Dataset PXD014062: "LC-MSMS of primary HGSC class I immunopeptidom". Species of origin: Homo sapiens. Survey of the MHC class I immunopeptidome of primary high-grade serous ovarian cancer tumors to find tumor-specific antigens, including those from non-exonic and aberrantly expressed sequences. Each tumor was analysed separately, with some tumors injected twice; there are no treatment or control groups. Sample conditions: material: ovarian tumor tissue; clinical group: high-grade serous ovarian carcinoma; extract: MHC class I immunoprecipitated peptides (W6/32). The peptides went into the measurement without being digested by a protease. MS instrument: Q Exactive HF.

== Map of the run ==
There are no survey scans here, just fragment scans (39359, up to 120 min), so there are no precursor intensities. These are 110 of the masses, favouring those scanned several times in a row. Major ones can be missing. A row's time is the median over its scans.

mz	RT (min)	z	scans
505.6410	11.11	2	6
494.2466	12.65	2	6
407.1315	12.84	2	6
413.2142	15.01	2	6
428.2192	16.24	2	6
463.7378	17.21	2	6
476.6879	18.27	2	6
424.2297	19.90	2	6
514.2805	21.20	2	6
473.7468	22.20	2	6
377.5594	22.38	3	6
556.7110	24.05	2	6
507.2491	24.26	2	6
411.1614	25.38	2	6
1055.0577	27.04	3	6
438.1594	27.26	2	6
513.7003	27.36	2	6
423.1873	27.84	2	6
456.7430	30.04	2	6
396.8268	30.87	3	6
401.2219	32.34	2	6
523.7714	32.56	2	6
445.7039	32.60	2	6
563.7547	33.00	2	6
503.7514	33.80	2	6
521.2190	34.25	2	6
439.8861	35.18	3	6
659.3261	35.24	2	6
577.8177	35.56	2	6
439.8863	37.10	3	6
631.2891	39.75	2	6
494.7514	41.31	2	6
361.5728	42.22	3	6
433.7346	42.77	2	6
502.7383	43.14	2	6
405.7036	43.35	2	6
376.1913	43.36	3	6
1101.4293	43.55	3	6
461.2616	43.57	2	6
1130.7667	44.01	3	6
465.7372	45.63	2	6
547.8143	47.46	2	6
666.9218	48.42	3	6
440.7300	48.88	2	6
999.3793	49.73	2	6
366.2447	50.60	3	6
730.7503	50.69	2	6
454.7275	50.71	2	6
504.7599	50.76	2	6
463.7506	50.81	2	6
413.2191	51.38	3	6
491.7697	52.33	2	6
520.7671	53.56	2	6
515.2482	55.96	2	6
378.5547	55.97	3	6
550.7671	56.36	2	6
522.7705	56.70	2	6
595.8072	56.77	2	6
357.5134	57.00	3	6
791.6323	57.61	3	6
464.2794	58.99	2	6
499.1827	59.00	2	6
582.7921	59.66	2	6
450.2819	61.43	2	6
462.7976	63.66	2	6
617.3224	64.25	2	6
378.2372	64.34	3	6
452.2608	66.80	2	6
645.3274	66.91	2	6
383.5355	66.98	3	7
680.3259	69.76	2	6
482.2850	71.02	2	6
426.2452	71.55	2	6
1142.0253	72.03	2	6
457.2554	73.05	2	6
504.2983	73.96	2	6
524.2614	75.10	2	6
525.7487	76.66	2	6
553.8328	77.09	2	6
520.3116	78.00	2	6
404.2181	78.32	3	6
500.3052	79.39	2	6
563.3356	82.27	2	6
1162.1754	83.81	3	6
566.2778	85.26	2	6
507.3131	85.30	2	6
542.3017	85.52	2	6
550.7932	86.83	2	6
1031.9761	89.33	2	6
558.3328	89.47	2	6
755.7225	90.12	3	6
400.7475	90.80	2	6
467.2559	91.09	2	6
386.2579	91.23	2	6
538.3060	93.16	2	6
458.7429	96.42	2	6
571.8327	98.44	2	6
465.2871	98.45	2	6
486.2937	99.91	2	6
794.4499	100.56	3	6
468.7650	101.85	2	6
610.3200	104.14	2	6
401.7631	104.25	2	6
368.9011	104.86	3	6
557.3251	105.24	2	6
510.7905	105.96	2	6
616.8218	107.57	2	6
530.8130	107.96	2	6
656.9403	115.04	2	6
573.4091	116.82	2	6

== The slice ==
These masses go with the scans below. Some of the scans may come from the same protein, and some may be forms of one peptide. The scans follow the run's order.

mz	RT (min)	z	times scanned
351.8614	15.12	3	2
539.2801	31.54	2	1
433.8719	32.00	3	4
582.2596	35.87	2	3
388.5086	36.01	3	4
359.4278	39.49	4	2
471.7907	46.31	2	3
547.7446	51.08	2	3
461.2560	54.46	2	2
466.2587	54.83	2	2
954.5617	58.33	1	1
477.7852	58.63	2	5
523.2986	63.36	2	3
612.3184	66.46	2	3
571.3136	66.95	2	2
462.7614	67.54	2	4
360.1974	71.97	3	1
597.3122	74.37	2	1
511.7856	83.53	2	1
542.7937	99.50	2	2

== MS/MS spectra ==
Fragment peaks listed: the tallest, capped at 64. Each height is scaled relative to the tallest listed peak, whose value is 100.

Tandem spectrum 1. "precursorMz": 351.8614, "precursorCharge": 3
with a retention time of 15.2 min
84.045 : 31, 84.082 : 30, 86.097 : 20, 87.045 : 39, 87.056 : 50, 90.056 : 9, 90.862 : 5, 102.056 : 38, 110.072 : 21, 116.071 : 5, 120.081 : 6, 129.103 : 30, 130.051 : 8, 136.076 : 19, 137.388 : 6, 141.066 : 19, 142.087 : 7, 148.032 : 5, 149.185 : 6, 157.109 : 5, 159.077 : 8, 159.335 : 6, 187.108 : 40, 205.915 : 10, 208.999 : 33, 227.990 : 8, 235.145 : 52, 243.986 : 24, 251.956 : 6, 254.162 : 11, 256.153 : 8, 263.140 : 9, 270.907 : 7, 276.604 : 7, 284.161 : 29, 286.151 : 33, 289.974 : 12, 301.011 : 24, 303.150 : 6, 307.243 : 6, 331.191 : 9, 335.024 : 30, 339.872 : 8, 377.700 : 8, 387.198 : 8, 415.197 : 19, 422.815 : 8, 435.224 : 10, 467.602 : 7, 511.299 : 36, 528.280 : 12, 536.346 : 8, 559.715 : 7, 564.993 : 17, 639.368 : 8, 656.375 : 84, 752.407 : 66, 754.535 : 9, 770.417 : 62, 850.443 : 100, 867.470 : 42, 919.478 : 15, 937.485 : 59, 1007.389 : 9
Peptide candidates:
* REIEKNPPA [confident, 99%]
Protein: RNA-binding protein 12 (RBM12, Q9NTZ6)
Peaks accounted for: 850.443: b7-NH3, 656.375: b5, 752.407: b6-H2O, 770.417: b6, 87.056: immonium N, 867.470: b7, 187.108: y2, 102.056: immonium E, 286.151: b2, 84.045: immonium E-H2O, 84.082: immonium K-NH3, 284.161: y3, 86.097: immonium L/I, 528.280: b4, 90.056: y1

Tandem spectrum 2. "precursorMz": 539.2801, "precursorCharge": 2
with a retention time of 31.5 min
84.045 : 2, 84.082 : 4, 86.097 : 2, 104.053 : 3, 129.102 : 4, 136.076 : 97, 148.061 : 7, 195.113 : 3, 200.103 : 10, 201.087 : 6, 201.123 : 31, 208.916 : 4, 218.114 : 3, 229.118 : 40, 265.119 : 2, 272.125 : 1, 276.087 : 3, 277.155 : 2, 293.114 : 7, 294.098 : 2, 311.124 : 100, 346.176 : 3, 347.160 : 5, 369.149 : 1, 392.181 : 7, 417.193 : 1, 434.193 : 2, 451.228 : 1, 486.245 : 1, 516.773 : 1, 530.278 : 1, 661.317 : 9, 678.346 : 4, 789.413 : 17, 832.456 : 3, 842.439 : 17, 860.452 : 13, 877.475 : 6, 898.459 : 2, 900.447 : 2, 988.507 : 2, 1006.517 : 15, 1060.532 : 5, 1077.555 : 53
Peptide candidates:
* MERIMKAQA [confident, 99%]
Protein: Heat shock protein HSP 90-beta (HSP90AB1, P08238) (or a close relative)
Peaks accounted for: 1077.555: prec, 842.439: b7-H2O, 789.413: b6, 860.452: b7, 200.103: y2-H2O, 661.317: b5, 201.087: y2-NH3, 84.082: immonium K-NH3, 218.114: y2, 104.053: immonium M, 832.456: a7, 86.097: immonium L/I, 988.507: b8, 84.045: immonium E-H2O, 417.193: b3, 530.278: b4, 486.245: b8-NH3(2+), 272.125: y3-NH3

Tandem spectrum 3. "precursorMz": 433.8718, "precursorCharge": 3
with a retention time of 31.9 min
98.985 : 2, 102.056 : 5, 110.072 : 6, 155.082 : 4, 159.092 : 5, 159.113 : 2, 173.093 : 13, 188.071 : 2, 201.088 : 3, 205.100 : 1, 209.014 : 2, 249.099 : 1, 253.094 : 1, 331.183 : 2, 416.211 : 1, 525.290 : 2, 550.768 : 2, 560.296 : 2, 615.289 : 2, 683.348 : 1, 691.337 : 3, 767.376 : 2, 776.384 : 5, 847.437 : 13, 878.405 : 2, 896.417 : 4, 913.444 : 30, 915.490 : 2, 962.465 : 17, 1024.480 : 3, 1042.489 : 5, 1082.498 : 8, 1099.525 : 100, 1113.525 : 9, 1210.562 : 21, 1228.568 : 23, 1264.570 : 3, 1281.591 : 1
Peptide candidates:
* AEHDRMARQW [confident, 99%]
Protein: Ubiquitin-conjugating enzyme E2 E1 (UBE2E1, P51965) (or a close relative)
Peaks accounted for: 1099.525: y8, 1228.568: y9, 1210.562: y9-H2O, 962.465: y7, 173.093: a2, 847.437: y6, 1082.498: y8-NH3, 110.072: immonium H, 159.092: immonium W, 102.056: immonium E, 201.088: b2, 691.337: y5, 560.296: y4, 253.094: internal-HD, 205.100: y1

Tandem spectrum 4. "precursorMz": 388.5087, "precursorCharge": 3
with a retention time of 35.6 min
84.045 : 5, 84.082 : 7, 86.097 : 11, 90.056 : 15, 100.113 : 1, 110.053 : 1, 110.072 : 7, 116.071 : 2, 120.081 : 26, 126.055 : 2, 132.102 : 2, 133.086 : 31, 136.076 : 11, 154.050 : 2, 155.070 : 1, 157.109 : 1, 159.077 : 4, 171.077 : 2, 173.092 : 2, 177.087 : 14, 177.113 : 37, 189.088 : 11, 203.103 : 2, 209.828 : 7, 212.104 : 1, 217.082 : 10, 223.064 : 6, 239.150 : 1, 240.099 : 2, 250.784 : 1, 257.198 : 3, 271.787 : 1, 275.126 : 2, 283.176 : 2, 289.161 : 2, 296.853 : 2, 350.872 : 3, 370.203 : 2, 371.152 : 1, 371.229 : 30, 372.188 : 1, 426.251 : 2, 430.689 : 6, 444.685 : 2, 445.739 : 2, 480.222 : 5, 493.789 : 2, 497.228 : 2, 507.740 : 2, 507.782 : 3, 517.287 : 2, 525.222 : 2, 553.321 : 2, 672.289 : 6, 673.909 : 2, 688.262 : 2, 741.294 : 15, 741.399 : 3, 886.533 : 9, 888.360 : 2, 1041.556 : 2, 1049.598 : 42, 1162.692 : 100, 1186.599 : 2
Peptide candidates:
* SEYSHHFVSA [confident, 99%]
Protein: Plexin-B1 (PLXNB1, O43157)
Peaks accounted for: 120.081: immonium F, 90.056: y1, 741.294: b6, 177.087: y2, 136.076: immonium Y, 189.088: a2, 217.082: b2, 110.072: immonium H, 84.045: immonium E-H2O, 159.077: y2-H2O, 444.685: b7(2+), 888.360: b7, 525.222: internal-YSHH, 371.152: b6(2+)

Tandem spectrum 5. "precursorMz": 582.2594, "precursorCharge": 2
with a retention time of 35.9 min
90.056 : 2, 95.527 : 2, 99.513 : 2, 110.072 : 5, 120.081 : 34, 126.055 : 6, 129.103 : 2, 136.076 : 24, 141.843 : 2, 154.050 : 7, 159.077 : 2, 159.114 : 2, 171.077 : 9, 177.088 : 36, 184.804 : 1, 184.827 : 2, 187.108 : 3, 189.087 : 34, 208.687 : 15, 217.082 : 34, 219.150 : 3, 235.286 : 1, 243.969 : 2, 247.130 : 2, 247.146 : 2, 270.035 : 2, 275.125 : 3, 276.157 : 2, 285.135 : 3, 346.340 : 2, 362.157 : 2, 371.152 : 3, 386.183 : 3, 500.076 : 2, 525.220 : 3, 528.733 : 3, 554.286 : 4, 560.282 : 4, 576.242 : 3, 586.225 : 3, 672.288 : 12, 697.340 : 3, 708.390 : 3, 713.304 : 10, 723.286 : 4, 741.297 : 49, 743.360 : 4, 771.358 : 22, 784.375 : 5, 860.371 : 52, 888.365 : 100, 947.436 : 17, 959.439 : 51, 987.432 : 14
The same neutral mass as scan 4, in a different charge state and at about the same time. Shared peaks include scan 4's b2, b6, b6(2+), b7, y1 and y2.
Peptide candidates:
* SEYSHHFVSA [confident, 99%]
Protein: Plexin-B1 (PLXNB1, O43157)
Peaks accounted for: 888.365: b7, 860.371: a7, 959.439: a8, 741.297: b6, 177.088: y2, 217.082: b2, 120.081: immonium F, 189.087: a2, 136.076: immonium Y, 947.436: y8, 987.432: b8, 713.304: a6, 110.072: immonium H, 784.375: y7, 560.282: y5, 723.286: b6-H2O, 586.225: b5-H2O, 528.733: b9-H2O(2+), 697.340: y6, 285.135: internal-HF, 219.150: internal-FV-CO, 275.125: internal-HH, 371.152: b6(2+), 525.220: internal-YSHH, 187.108: internal-VS, 159.077: y2-H2O, 362.157: internal-SHH, 90.056: y1, 247.146: internal-FV, 159.114: internal-VS-CO, 247.130: internal-HH-CO, 276.157: y3

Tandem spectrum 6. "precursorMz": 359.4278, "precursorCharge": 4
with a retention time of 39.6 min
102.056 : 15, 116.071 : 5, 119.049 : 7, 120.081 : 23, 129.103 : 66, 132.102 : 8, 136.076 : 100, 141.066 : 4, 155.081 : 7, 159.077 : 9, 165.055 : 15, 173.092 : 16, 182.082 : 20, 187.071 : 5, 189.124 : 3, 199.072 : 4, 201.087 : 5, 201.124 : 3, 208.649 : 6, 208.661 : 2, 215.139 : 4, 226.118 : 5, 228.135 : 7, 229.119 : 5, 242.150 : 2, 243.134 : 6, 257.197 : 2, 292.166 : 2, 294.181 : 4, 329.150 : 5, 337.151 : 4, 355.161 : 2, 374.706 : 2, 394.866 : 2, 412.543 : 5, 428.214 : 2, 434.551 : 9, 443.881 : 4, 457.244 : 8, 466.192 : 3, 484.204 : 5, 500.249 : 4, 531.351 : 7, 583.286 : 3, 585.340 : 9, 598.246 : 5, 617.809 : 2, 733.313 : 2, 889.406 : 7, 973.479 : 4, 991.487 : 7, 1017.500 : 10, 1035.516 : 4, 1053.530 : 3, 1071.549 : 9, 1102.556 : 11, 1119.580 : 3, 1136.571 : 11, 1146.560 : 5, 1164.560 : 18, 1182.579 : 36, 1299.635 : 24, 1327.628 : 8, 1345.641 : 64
Peptide candidates:
* AEDKENYKKFY [confident, 99%]
Protein: Heat shock protein HSP 90-beta (HSP90AB1, P08238) (or a close relative)
Peaks accounted for: 136.076: immonium Y, 1345.641: y10-H2O, 120.081: immonium F, 182.082: y1, 173.092: a2, 102.056: immonium E, 1102.556: y8-NH3, 585.340: y4, 457.244: y3, 991.487: y7, 329.150: y2, 201.087: b2, 973.479: y7-H2O, 1119.580: y8, 617.809: y9(2+), 292.166: internal-YK, 257.197: internal-KK, 374.706: y5(2+)

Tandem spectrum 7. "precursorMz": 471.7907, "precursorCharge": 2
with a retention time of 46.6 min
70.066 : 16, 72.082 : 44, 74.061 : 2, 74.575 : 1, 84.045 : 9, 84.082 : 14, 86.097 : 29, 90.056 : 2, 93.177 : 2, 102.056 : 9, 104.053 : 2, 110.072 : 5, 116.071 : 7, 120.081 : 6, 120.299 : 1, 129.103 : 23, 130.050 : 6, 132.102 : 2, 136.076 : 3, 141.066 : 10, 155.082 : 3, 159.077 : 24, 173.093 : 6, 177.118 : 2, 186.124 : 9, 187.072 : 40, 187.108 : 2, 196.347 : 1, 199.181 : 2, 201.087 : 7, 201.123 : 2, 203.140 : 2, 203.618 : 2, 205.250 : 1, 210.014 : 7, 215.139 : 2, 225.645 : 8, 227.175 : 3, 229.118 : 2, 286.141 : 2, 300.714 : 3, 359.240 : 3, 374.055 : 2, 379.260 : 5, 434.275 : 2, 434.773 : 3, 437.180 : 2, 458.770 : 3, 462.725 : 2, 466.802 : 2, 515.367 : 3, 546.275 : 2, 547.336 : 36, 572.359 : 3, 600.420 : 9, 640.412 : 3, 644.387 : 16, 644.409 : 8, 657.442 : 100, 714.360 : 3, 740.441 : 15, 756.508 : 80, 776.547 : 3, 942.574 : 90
Peptide candidates:
* GEVGKLRIA [confident, 99%]
Protein: General transcription factor IIF subunit 2 (GTF2F2, P13984)
Peaks accounted for: 657.442: y6, 942.574: prec, 756.508: y7, 72.082: immonium V, 187.072: b2, 86.097: immonium L/I, 159.077: a2, 740.441: b7, 84.082: immonium K-NH3, 600.420: y5, 186.124: internal-GK, 84.045: immonium E-H2O, 102.056: immonium E, 359.240: y3, 434.773: y8-NH3(2+), 300.714: y5(2+), 640.412: y6-NH3, 203.140: y2, 90.056: y1, 434.275: y8-H2O(2+), 286.141: b3, 229.118: internal-EV, 201.123: internal-EV-CO

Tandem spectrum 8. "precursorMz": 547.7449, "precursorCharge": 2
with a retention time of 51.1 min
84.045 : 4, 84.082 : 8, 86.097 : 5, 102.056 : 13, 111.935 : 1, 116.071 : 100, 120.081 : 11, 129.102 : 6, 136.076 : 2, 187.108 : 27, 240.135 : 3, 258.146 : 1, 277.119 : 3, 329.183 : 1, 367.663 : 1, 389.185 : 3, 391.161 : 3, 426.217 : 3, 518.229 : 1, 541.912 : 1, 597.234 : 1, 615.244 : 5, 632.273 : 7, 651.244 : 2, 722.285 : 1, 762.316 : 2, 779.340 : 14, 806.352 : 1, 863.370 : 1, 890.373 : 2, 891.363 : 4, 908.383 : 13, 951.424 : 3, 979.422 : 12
Peptide candidates:
* KEMENFEAP [confident, 99%]
Protein: Intraflagellar transport protein 27 homolog (IFT27, Q9BW83)
Peaks accounted for: 116.071: y1, 187.108: y2, 779.340: b6, 908.383: b7, 102.056: immonium E, 979.422: b8, 120.081: immonium F, 84.082: immonium K-NH3, 632.273: b5, 615.244: b5-NH3, 84.045: immonium E-H2O, 891.363: b7-NH3, 389.185: b3, 240.135: b2-H2O, 277.119: internal-FE, 391.161: internal-ENF, 951.424: a8, 762.316: b6-NH3, 890.373: b7-H2O, 258.146: b2, 518.229: b4

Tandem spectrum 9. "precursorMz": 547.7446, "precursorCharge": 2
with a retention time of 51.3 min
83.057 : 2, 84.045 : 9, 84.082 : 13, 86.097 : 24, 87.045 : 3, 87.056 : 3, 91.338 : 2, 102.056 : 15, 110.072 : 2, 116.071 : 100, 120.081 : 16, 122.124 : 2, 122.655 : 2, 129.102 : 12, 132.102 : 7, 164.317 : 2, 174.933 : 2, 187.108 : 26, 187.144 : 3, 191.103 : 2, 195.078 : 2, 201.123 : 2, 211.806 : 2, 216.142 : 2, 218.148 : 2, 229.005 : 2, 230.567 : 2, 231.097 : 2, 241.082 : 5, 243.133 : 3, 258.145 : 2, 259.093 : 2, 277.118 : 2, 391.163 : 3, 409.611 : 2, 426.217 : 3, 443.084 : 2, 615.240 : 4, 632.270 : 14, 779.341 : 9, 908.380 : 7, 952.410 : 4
The same precursor as scan 8 and at about the same time. The peaks in common include that scan's b2, b5, b6, b7, y1 and y2.
Peptide candidates:
* KEMENFEAP [confident, 99%]
Protein: Intraflagellar transport protein 27 homolog (IFT27, Q9BW83)
Peaks accounted for: 116.071: y1, 187.108: y2, 120.081: immonium F, 102.056: immonium E, 632.270: b5, 84.082: immonium K-NH3, 84.045: immonium E-H2O, 779.341: b6, 908.380: b7, 615.240: b5-NH3, 391.163: internal-ENF, 87.056: immonium N, 258.145: b2, 277.118: internal-FE

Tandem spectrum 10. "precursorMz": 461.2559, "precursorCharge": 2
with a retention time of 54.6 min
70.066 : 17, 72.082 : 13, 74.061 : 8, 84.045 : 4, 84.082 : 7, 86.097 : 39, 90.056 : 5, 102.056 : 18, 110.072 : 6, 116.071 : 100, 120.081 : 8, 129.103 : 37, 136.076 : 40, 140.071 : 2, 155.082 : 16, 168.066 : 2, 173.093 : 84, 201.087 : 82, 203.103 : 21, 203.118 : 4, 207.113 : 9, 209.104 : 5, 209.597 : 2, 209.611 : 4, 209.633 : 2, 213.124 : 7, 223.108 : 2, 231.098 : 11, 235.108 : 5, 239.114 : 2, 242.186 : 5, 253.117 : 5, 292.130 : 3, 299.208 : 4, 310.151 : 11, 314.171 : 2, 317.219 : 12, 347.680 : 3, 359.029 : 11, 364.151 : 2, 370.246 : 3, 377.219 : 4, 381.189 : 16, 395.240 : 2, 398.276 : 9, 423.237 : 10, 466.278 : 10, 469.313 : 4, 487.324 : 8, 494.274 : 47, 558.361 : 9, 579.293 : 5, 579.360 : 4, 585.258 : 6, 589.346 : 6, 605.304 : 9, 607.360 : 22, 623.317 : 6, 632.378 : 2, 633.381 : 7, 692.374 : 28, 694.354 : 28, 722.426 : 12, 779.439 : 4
Peptide candidates:
* AEYAGLKVA [confident, 98%]
Protein: Roundabout homolog 1 (ROBO1, Q9Y6N7)
Peaks accounted for: 173.093: a2, 201.087: b2, 136.076: immonium Y, 86.097: immonium L/I, 102.056: immonium E, 72.082: immonium V, 317.219: y3, 558.361: y6, 398.276: internal-GLKV, 487.324: y5, 84.082: immonium K-NH3, 90.056: y1, 84.045: immonium E-H2O, 299.208: y3-H2O, 370.246: internal-AGLK, 292.130: internal-YAG, 364.151: b3

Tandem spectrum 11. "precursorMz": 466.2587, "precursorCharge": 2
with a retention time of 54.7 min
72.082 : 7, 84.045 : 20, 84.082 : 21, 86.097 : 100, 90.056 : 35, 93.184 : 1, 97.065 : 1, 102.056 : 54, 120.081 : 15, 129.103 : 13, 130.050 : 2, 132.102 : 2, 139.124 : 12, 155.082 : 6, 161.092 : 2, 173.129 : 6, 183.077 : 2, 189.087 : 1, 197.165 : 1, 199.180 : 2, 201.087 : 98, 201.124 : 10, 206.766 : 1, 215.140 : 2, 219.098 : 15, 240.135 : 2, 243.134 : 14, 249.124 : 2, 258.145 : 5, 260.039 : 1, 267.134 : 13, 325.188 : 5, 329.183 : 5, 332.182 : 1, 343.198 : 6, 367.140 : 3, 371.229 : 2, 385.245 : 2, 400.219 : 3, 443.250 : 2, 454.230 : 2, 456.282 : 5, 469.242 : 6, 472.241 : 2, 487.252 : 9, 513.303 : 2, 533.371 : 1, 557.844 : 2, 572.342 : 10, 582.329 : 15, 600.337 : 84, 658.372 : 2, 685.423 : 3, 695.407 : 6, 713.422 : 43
Peptide candidates:
* KEAASLLEA [confident, 99%]
Protein: Menin (MEN1, O00255)
Peaks accounted for: 86.097: immonium L/I, 201.087: y2-H2O, 600.337: b6, 102.056: immonium E, 713.422: b7, 90.056: y1, 84.082: immonium K-NH3, 84.045: immonium E-H2O, 582.329: b6-H2O, 219.098: y2, 243.134: internal-LE, 201.124: internal-SL, 572.342: a6, 487.252: b5, 343.198: internal-AASL, 695.407: b7-H2O, 173.129: internal-SL-CO, 469.242: b5-H2O, 258.145: b2, 329.183: b3, 685.423: a7, 400.219: b4, 443.250: internal-SLLE, 215.140: internal-LE-CO, 240.135: b2-H2O, 385.245: internal-ASLL, 332.182: y3

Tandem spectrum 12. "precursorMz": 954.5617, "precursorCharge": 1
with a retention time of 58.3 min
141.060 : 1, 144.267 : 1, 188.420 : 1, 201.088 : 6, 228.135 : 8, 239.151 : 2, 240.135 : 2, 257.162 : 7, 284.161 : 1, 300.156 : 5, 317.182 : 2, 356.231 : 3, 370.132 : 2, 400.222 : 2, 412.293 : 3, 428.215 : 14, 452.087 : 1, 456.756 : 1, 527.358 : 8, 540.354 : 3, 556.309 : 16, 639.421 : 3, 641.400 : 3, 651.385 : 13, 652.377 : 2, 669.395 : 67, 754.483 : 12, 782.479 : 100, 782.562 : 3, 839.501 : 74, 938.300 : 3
Peptide candidates:
* AEVQKLLGP [confident, 99%]
Protein: Mesothelin (MSLN, Q13421)
Peaks accounted for: 782.479: b7, 839.501: b8, 669.395: b6, 556.309: b5, 428.215: b4, 651.385: b6-H2O, 754.483: y7, 527.358: y5, 228.135: internal-VQ, 257.162: internal-QK, 201.088: b2, 300.156: b3, 356.231: internal-VQK, 641.400: a6, 412.293: internal-KLLG, 400.222: a4

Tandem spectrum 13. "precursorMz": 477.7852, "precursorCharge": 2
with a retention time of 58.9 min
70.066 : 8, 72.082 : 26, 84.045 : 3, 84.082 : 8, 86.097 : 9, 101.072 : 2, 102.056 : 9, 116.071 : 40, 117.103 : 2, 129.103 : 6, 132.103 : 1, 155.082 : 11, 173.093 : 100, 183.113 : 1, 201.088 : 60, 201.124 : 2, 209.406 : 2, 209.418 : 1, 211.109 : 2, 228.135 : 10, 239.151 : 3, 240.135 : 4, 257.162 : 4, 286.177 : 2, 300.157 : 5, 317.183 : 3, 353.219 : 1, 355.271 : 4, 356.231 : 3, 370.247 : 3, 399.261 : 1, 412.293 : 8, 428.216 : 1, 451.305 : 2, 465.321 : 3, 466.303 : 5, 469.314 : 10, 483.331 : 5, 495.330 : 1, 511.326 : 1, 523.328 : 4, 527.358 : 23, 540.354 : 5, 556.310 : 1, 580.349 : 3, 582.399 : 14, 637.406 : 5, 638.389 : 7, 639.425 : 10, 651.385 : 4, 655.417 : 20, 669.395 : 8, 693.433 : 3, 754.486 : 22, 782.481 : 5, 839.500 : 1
The same neutral mass as scan 12, at another charge. The peaks in common include scan 12's b3, b4, b5, b6, b7, b8, y5 and y7.
Peptide candidates:
* AEVQKLLGP [confident, 99%]
Protein: Mesothelin (MSLN, Q13421)
Peaks accounted for: 173.093: y2, 201.088: b2, 116.071: y1, 72.082: immonium V, 527.358: y5, 754.486: y7, 655.417: y6, 155.082: y2-H2O, 469.314: internal-VQKL, 228.135: internal-VQ, 86.097: immonium L/I, 102.056: immonium E, 70.066: immonium P, 669.395: b6, 412.293: internal-KLLG, 84.082: immonium K-NH3, 638.389: y6-NH3, 782.481: b7, 483.331: internal-QKLL, 300.157: b3, 257.162: internal-QK, 651.385: b6-H2O, 355.271: internal-KLL, 370.247: internal-QKL, 84.045: immonium E-H2O, 356.231: internal-VQK, 286.177: y3, 101.072: immonium Q, 839.500: b8, 428.216: b4, 556.310: b5, 399.261: y4

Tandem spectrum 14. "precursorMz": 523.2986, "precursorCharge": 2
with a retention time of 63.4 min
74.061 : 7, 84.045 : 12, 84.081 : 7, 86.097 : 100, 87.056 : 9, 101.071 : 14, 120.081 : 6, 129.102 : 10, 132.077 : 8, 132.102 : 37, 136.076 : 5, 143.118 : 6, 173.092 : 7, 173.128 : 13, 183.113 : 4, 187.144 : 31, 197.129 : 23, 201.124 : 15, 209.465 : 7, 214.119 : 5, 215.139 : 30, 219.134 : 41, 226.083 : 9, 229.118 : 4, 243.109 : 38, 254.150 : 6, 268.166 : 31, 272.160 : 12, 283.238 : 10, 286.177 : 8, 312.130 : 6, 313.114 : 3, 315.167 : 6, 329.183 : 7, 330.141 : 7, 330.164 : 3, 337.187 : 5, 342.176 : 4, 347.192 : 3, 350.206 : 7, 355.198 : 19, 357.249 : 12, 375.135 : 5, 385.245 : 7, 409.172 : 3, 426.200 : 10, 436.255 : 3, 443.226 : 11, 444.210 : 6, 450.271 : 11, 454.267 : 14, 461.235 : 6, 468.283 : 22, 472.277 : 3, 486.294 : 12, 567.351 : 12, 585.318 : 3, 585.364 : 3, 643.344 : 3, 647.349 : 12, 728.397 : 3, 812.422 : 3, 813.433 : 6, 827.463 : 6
Peptide candidates:
* ITAVTVNQSL [confident, 99%]
Protein: Keratin, type II cytoskeletal 8 (KRT8, P05787) (or a close relative)
Peaks accounted for: 86.097: immonium L/I, 219.134: y2, 243.109: internal-NQ, 132.102: y1, 268.166: b3-H2O, 187.144: a2, 215.139: b2, 197.129: b2-H2O, 468.283: b5-H2O, 201.124: y2-H2O, 101.071: immonium Q, 567.351: b6-H2O, 486.294: b5, 272.160: internal-TAV, 84.045: immonium Q-NH3, 357.249: a4, 443.226: y4-H2O, 87.056: immonium N, 286.177: b3, 74.061: immonium T, 329.183: y3-H2O, 330.141: internal-NQS, 173.092: internal-TA, 385.245: b4, 827.463: b8, 444.210: y4-NH3, 315.167: internal-TVN, 461.235: y4, 254.150: internal-TAV-H2O, 312.130: internal-NQS-H2O, 214.119: internal-VN, 342.176: internal-VNQ, 585.364: b6, 347.192: y3, 643.344: y6-H2O, 330.164: y3-NH3

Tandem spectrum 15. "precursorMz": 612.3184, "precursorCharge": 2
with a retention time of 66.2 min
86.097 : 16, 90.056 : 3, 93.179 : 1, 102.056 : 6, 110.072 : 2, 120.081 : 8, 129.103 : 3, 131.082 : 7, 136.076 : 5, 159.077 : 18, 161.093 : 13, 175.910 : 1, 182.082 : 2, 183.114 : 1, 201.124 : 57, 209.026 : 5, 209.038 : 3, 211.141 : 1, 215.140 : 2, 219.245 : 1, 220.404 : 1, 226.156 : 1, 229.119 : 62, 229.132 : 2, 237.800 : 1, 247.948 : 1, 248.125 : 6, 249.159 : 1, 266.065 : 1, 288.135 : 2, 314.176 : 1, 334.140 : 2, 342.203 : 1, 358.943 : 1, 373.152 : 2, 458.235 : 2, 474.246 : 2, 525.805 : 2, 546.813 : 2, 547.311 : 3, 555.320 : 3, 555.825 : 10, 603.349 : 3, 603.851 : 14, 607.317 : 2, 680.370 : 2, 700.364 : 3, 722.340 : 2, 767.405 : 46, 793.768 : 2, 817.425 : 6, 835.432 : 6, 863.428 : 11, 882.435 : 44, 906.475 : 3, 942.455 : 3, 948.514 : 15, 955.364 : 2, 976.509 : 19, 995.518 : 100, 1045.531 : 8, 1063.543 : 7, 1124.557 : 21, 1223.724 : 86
Peptide candidates:
* VELDSRYLSAA [confident, 99%]
Protein: BAR/IMD domain-containing adapter protein 2 (BAIAP2, Q9UQB8)
Peaks accounted for: 995.518: y9, 229.119: b2, 201.124: a2, 767.405: y7, 882.435: y8, 1124.557: y10, 976.509: b8, 159.077: internal-SA, 86.097: immonium L/I, 948.514: a8, 161.093: y2, 863.428: b7, 1045.531: b9-H2O, 1063.543: b9, 131.082: internal-SA-CO, 835.432: a7, 248.125: y3, 102.056: immonium E, 136.076: immonium Y, 700.364: b6, 90.056: y1, 680.370: y6, 342.203: b3

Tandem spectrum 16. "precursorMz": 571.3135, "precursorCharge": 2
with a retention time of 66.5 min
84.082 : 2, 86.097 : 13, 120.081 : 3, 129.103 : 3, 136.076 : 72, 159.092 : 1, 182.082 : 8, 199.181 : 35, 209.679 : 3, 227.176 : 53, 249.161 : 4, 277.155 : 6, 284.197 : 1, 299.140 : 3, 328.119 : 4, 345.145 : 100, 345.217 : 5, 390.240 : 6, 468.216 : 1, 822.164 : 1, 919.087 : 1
Peptide candidates: no confident match

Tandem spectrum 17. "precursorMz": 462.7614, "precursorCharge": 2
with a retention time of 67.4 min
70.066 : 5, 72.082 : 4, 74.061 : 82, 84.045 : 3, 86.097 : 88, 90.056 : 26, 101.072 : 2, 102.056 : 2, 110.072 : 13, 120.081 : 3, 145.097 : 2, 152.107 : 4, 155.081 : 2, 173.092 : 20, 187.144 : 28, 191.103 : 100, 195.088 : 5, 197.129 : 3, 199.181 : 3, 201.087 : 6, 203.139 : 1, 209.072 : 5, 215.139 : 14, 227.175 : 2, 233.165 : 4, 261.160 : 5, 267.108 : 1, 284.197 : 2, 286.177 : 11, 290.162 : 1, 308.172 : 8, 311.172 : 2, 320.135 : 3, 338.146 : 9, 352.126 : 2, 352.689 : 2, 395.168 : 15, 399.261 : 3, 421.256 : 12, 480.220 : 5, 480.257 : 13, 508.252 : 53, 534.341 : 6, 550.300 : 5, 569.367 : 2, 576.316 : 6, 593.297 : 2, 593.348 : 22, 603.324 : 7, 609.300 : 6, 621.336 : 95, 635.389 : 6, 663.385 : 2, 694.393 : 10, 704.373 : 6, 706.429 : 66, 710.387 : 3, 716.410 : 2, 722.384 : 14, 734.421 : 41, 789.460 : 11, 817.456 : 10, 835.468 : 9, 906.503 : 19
Peptide candidates:
* AEHGLLLTA [confident, 99%]
Protein: Obscurin-like protein 1 (OBSL1, O75147)
Peaks accounted for: 191.103: y2, 621.336: b6, 86.097: immonium L/I, 74.061: immonium T, 706.429: y7-H2O, 508.252: b5, 734.421: b7, 187.144: internal-LT-CO, 90.056: y1, 173.092: a2, 395.168: b4, 215.139: internal-LT, 110.072: immonium H, 480.257: a5, 421.256: internal-HGLL, 286.177: y3-H2O, 817.456: b8-H2O, 338.146: b3, 835.468: b8, 308.172: internal-HGL, 603.324: b6-H2O, 201.087: b2, 195.088: internal-HG, 320.135: b3-H2O, 199.181: internal-LL-CO, 399.261: y4-H2O, 197.129: internal-LT-H2O, 84.045: immonium E-H2O, 102.056: immonium E, 569.367: y6-H2O, 716.410: b7-H2O, 284.197: internal-GLL, 227.175: internal-LL, 311.172: b6(2+), 267.108: internal-EH

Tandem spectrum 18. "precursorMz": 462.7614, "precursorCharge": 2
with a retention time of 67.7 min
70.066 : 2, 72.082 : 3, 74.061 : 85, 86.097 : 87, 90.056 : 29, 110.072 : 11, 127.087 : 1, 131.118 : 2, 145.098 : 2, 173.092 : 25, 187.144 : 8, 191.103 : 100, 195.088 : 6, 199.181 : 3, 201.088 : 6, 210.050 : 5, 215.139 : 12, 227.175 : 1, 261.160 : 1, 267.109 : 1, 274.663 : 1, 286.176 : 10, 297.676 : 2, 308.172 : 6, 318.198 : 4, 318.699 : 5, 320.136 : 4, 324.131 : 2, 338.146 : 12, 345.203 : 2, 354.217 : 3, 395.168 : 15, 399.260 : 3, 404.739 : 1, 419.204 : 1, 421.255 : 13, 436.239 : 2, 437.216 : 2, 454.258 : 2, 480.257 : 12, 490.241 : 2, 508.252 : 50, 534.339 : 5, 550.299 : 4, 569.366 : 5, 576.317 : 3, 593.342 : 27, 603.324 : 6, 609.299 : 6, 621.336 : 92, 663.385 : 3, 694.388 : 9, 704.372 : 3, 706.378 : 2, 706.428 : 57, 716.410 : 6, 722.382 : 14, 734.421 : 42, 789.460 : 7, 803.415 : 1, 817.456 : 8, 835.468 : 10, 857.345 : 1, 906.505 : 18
The same precursor as scan 17 and at about the same time. Recurring here: scan 17's b3, b4, b5, b6, b7, b8, y1 and y2.
Peptide candidates:
* AEHGLLLTA [confident, 99%]
Protein: Obscurin-like protein 1 (OBSL1, O75147)
Peaks accounted for: 191.103: y2, 621.336: b6, 86.097: immonium L/I, 74.061: immonium T, 706.428: y7-H2O, 508.252: b5, 734.421: b7, 90.056: y1, 593.342: a6, 173.092: a2, 395.168: b4, 421.255: internal-HGLL, 480.257: a5, 338.146: b3, 215.139: internal-LT, 110.072: immonium H, 286.176: y3-H2O, 835.468: b8, 817.456: b8-H2O, 187.144: internal-LT-CO, 308.172: internal-HGL, 201.088: b2, 195.088: internal-HG, 603.324: b6-H2O, 716.410: b7-H2O, 569.366: y6-H2O, 320.136: b3-H2O, 199.181: internal-LL-CO, 399.260: y4-H2O, 490.241: b5-H2O, 437.216: internal-EHGL, 324.131: internal-EHG, 267.109: internal-EH, 227.175: internal-LL

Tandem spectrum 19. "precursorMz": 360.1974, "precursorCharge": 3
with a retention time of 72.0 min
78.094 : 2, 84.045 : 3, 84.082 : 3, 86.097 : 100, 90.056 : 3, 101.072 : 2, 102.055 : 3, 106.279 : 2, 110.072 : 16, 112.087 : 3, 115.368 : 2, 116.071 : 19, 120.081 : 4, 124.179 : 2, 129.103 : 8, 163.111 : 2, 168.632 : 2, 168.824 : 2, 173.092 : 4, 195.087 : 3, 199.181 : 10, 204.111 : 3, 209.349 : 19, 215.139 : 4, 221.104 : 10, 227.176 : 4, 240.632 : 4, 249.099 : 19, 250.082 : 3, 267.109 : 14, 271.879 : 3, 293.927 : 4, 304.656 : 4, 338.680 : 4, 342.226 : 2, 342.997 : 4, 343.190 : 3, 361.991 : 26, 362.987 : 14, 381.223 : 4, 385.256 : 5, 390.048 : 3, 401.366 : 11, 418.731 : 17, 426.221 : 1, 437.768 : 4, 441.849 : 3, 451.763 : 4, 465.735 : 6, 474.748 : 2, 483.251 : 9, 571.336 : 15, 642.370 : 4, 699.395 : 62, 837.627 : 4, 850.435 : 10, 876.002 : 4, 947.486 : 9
Peptide candidates:
* LEHGAWRLP [confident, 99%]
Protein: Proline-rich protein 7 (PRR7, Q8TB68)
Peaks accounted for: 86.097: immonium L/I, 699.395: y6, 249.099: internal-EH-H2O, 116.071: y1, 418.731: y7(2+), 110.072: immonium H, 571.336: y4, 267.109: internal-EH, 850.435: b7, 483.251: y8(2+), 947.486: y8-H2O, 385.256: y3, 642.370: y5, 215.139: a2, 102.055: immonium E, 195.087: internal-HG, 112.087: immonium R-NH3, 84.045: immonium E-H2O, 343.190: internal-WR

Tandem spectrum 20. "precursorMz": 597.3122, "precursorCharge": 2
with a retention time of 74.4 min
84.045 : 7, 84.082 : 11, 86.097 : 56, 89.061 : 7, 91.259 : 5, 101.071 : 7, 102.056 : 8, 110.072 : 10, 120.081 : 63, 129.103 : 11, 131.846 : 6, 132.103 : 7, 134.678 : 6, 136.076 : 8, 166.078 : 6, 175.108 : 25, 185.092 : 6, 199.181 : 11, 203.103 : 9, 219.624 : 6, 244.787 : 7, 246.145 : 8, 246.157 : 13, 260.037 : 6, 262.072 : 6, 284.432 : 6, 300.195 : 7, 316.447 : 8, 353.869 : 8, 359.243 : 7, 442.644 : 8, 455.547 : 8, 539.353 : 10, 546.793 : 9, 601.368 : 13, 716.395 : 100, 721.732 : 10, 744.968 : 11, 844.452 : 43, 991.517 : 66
Peptide candidates:
* TTFQDELIRA [confident, 99%]
Protein: Microtubule-associated protein 9 (MAP9, Q49MG5)
Peaks accounted for: 716.395: y6, 991.517: y8, 120.081: immonium F, 86.097: immonium L/I, 844.452: y7, 175.108: a2, 246.157: y2, 601.368: y5, 203.103: b2, 546.793: y9(2+), 102.056: immonium E, 84.045: immonium E-H2O, 101.071: immonium Q, 359.243: y3, 185.092: b2-H2O

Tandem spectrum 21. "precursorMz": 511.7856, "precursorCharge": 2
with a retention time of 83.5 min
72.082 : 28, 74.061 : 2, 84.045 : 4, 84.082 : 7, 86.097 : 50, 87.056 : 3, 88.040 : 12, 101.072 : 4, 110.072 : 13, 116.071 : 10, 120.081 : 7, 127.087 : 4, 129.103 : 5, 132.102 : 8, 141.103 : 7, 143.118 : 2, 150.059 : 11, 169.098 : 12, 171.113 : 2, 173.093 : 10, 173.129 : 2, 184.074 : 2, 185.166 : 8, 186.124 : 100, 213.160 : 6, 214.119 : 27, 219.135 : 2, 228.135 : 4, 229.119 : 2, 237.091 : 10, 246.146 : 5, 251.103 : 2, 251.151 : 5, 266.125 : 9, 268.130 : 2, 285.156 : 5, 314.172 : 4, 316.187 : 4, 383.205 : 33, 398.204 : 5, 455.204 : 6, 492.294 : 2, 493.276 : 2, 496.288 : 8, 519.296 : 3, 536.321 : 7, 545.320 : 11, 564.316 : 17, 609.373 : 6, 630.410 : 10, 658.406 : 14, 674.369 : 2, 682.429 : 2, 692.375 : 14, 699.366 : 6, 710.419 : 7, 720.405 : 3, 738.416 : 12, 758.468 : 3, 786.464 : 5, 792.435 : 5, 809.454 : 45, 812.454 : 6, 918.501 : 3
Peptide candidates:
* NVAELLHQV [confident, 99%]
Protein: Tyrosine-protein kinase ZAP-70 (ZAP70, P43403)
Peaks accounted for: 186.124: a2, 86.097: immonium L/I, 809.454: y7, 383.205: y3, 72.082: immonium V, 214.119: b2, 110.072: immonium H, 738.416: y6, 266.125: internal-HQ, 496.288: y4, 609.373: y5, 251.151: internal-LH, 285.156: b3, 246.146: y2, 228.135: y2-H2O, 101.072: immonium Q, 314.172: internal-AEL, 84.045: immonium E-H2O, 720.405: y6-H2O, 87.056: a1, 229.119: y2-NH3, 493.276: internal-ELLH, 268.130: b3-NH3, 143.118: internal-VA-CO, 171.113: internal-VA, 492.294: internal-LLHQ

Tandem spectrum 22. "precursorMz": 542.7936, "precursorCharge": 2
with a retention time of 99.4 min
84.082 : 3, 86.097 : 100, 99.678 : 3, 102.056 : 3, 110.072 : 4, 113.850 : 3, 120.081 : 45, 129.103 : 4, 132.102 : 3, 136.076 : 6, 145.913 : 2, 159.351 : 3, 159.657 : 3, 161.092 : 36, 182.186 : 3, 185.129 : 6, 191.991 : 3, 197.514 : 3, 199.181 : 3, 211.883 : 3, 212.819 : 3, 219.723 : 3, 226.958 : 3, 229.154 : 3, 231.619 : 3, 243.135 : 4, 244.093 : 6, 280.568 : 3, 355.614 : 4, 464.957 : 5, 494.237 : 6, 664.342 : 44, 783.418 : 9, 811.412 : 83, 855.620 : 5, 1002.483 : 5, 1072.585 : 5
Peptide candidates:
* HENILGFIAA [fairly confident, 90%]
Protein: Bone morphogenetic protein receptor type-1A (BMPR1A, P36894) (or a close relative)
Peaks accounted for: 86.097: immonium L/I, 811.412: b7, 120.081: immonium F, 664.342: b6, 161.092: y2, 783.418: a7, 185.129: internal-IA, 494.237: b4, 244.093: internal-EN, 110.072: immonium H, 102.056: immonium E

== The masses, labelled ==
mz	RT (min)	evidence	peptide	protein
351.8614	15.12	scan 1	REIEKNPPA	RBM12
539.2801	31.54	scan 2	MERIMKAQA	HSP90AB1 (or a close relative)
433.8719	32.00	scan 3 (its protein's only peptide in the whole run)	AEHDRMARQW	UBE2E1 (or a close relative) (rests on one peptide)
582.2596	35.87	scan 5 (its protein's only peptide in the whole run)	SEYSHHFVSA	PLXNB1 (rests on one peptide)
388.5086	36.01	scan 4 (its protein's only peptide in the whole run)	SEYSHHFVSA	PLXNB1 (rests on one peptide)
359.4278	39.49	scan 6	AEDKENYKKFY	HSP90AB1 (or a close relative)
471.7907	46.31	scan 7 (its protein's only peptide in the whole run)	GEVGKLRIA	GTF2F2 (rests on one peptide)
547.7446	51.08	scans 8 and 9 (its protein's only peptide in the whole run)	KEMENFEAP	IFT27 (rests on one peptide)
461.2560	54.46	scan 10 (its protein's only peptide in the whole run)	AEYAGLKVA	ROBO1 (rests on one peptide)
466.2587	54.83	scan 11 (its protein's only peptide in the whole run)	KEAASLLEA	MEN1 (rests on one peptide)
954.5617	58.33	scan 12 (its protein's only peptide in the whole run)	AEVQKLLGP	MSLN (rests on one peptide)
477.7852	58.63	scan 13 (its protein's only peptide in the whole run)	AEVQKLLGP	MSLN (rests on one peptide)
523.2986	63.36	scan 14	ITAVTVNQSL	KRT8 (or a close relative)
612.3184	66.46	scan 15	VELDSRYLSAA	BAIAP2
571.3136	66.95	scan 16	unlabelled	-
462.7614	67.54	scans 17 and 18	AEHGLLLTA	OBSL1
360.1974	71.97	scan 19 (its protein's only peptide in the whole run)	LEHGAWRLP	PRR7 (rests on one peptide)
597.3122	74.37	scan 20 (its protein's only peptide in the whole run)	TTFQDELIRA	MAP9 (rests on one peptide)
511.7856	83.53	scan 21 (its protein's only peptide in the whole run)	NVAELLHQV	ZAP70 (rests on one peptide)
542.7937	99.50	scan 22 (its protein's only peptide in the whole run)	HENILGFIAA	BMPR1A (or a close relative) (rests on one peptide)

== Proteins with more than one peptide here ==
- Scans 2 and 6: 2 peptides of Heat shock protein HSP 90-beta (HSP90AB1, P08238). These scans cover residues 420-430 and 602-610 of its 724 residues. Each could also come from a close relative.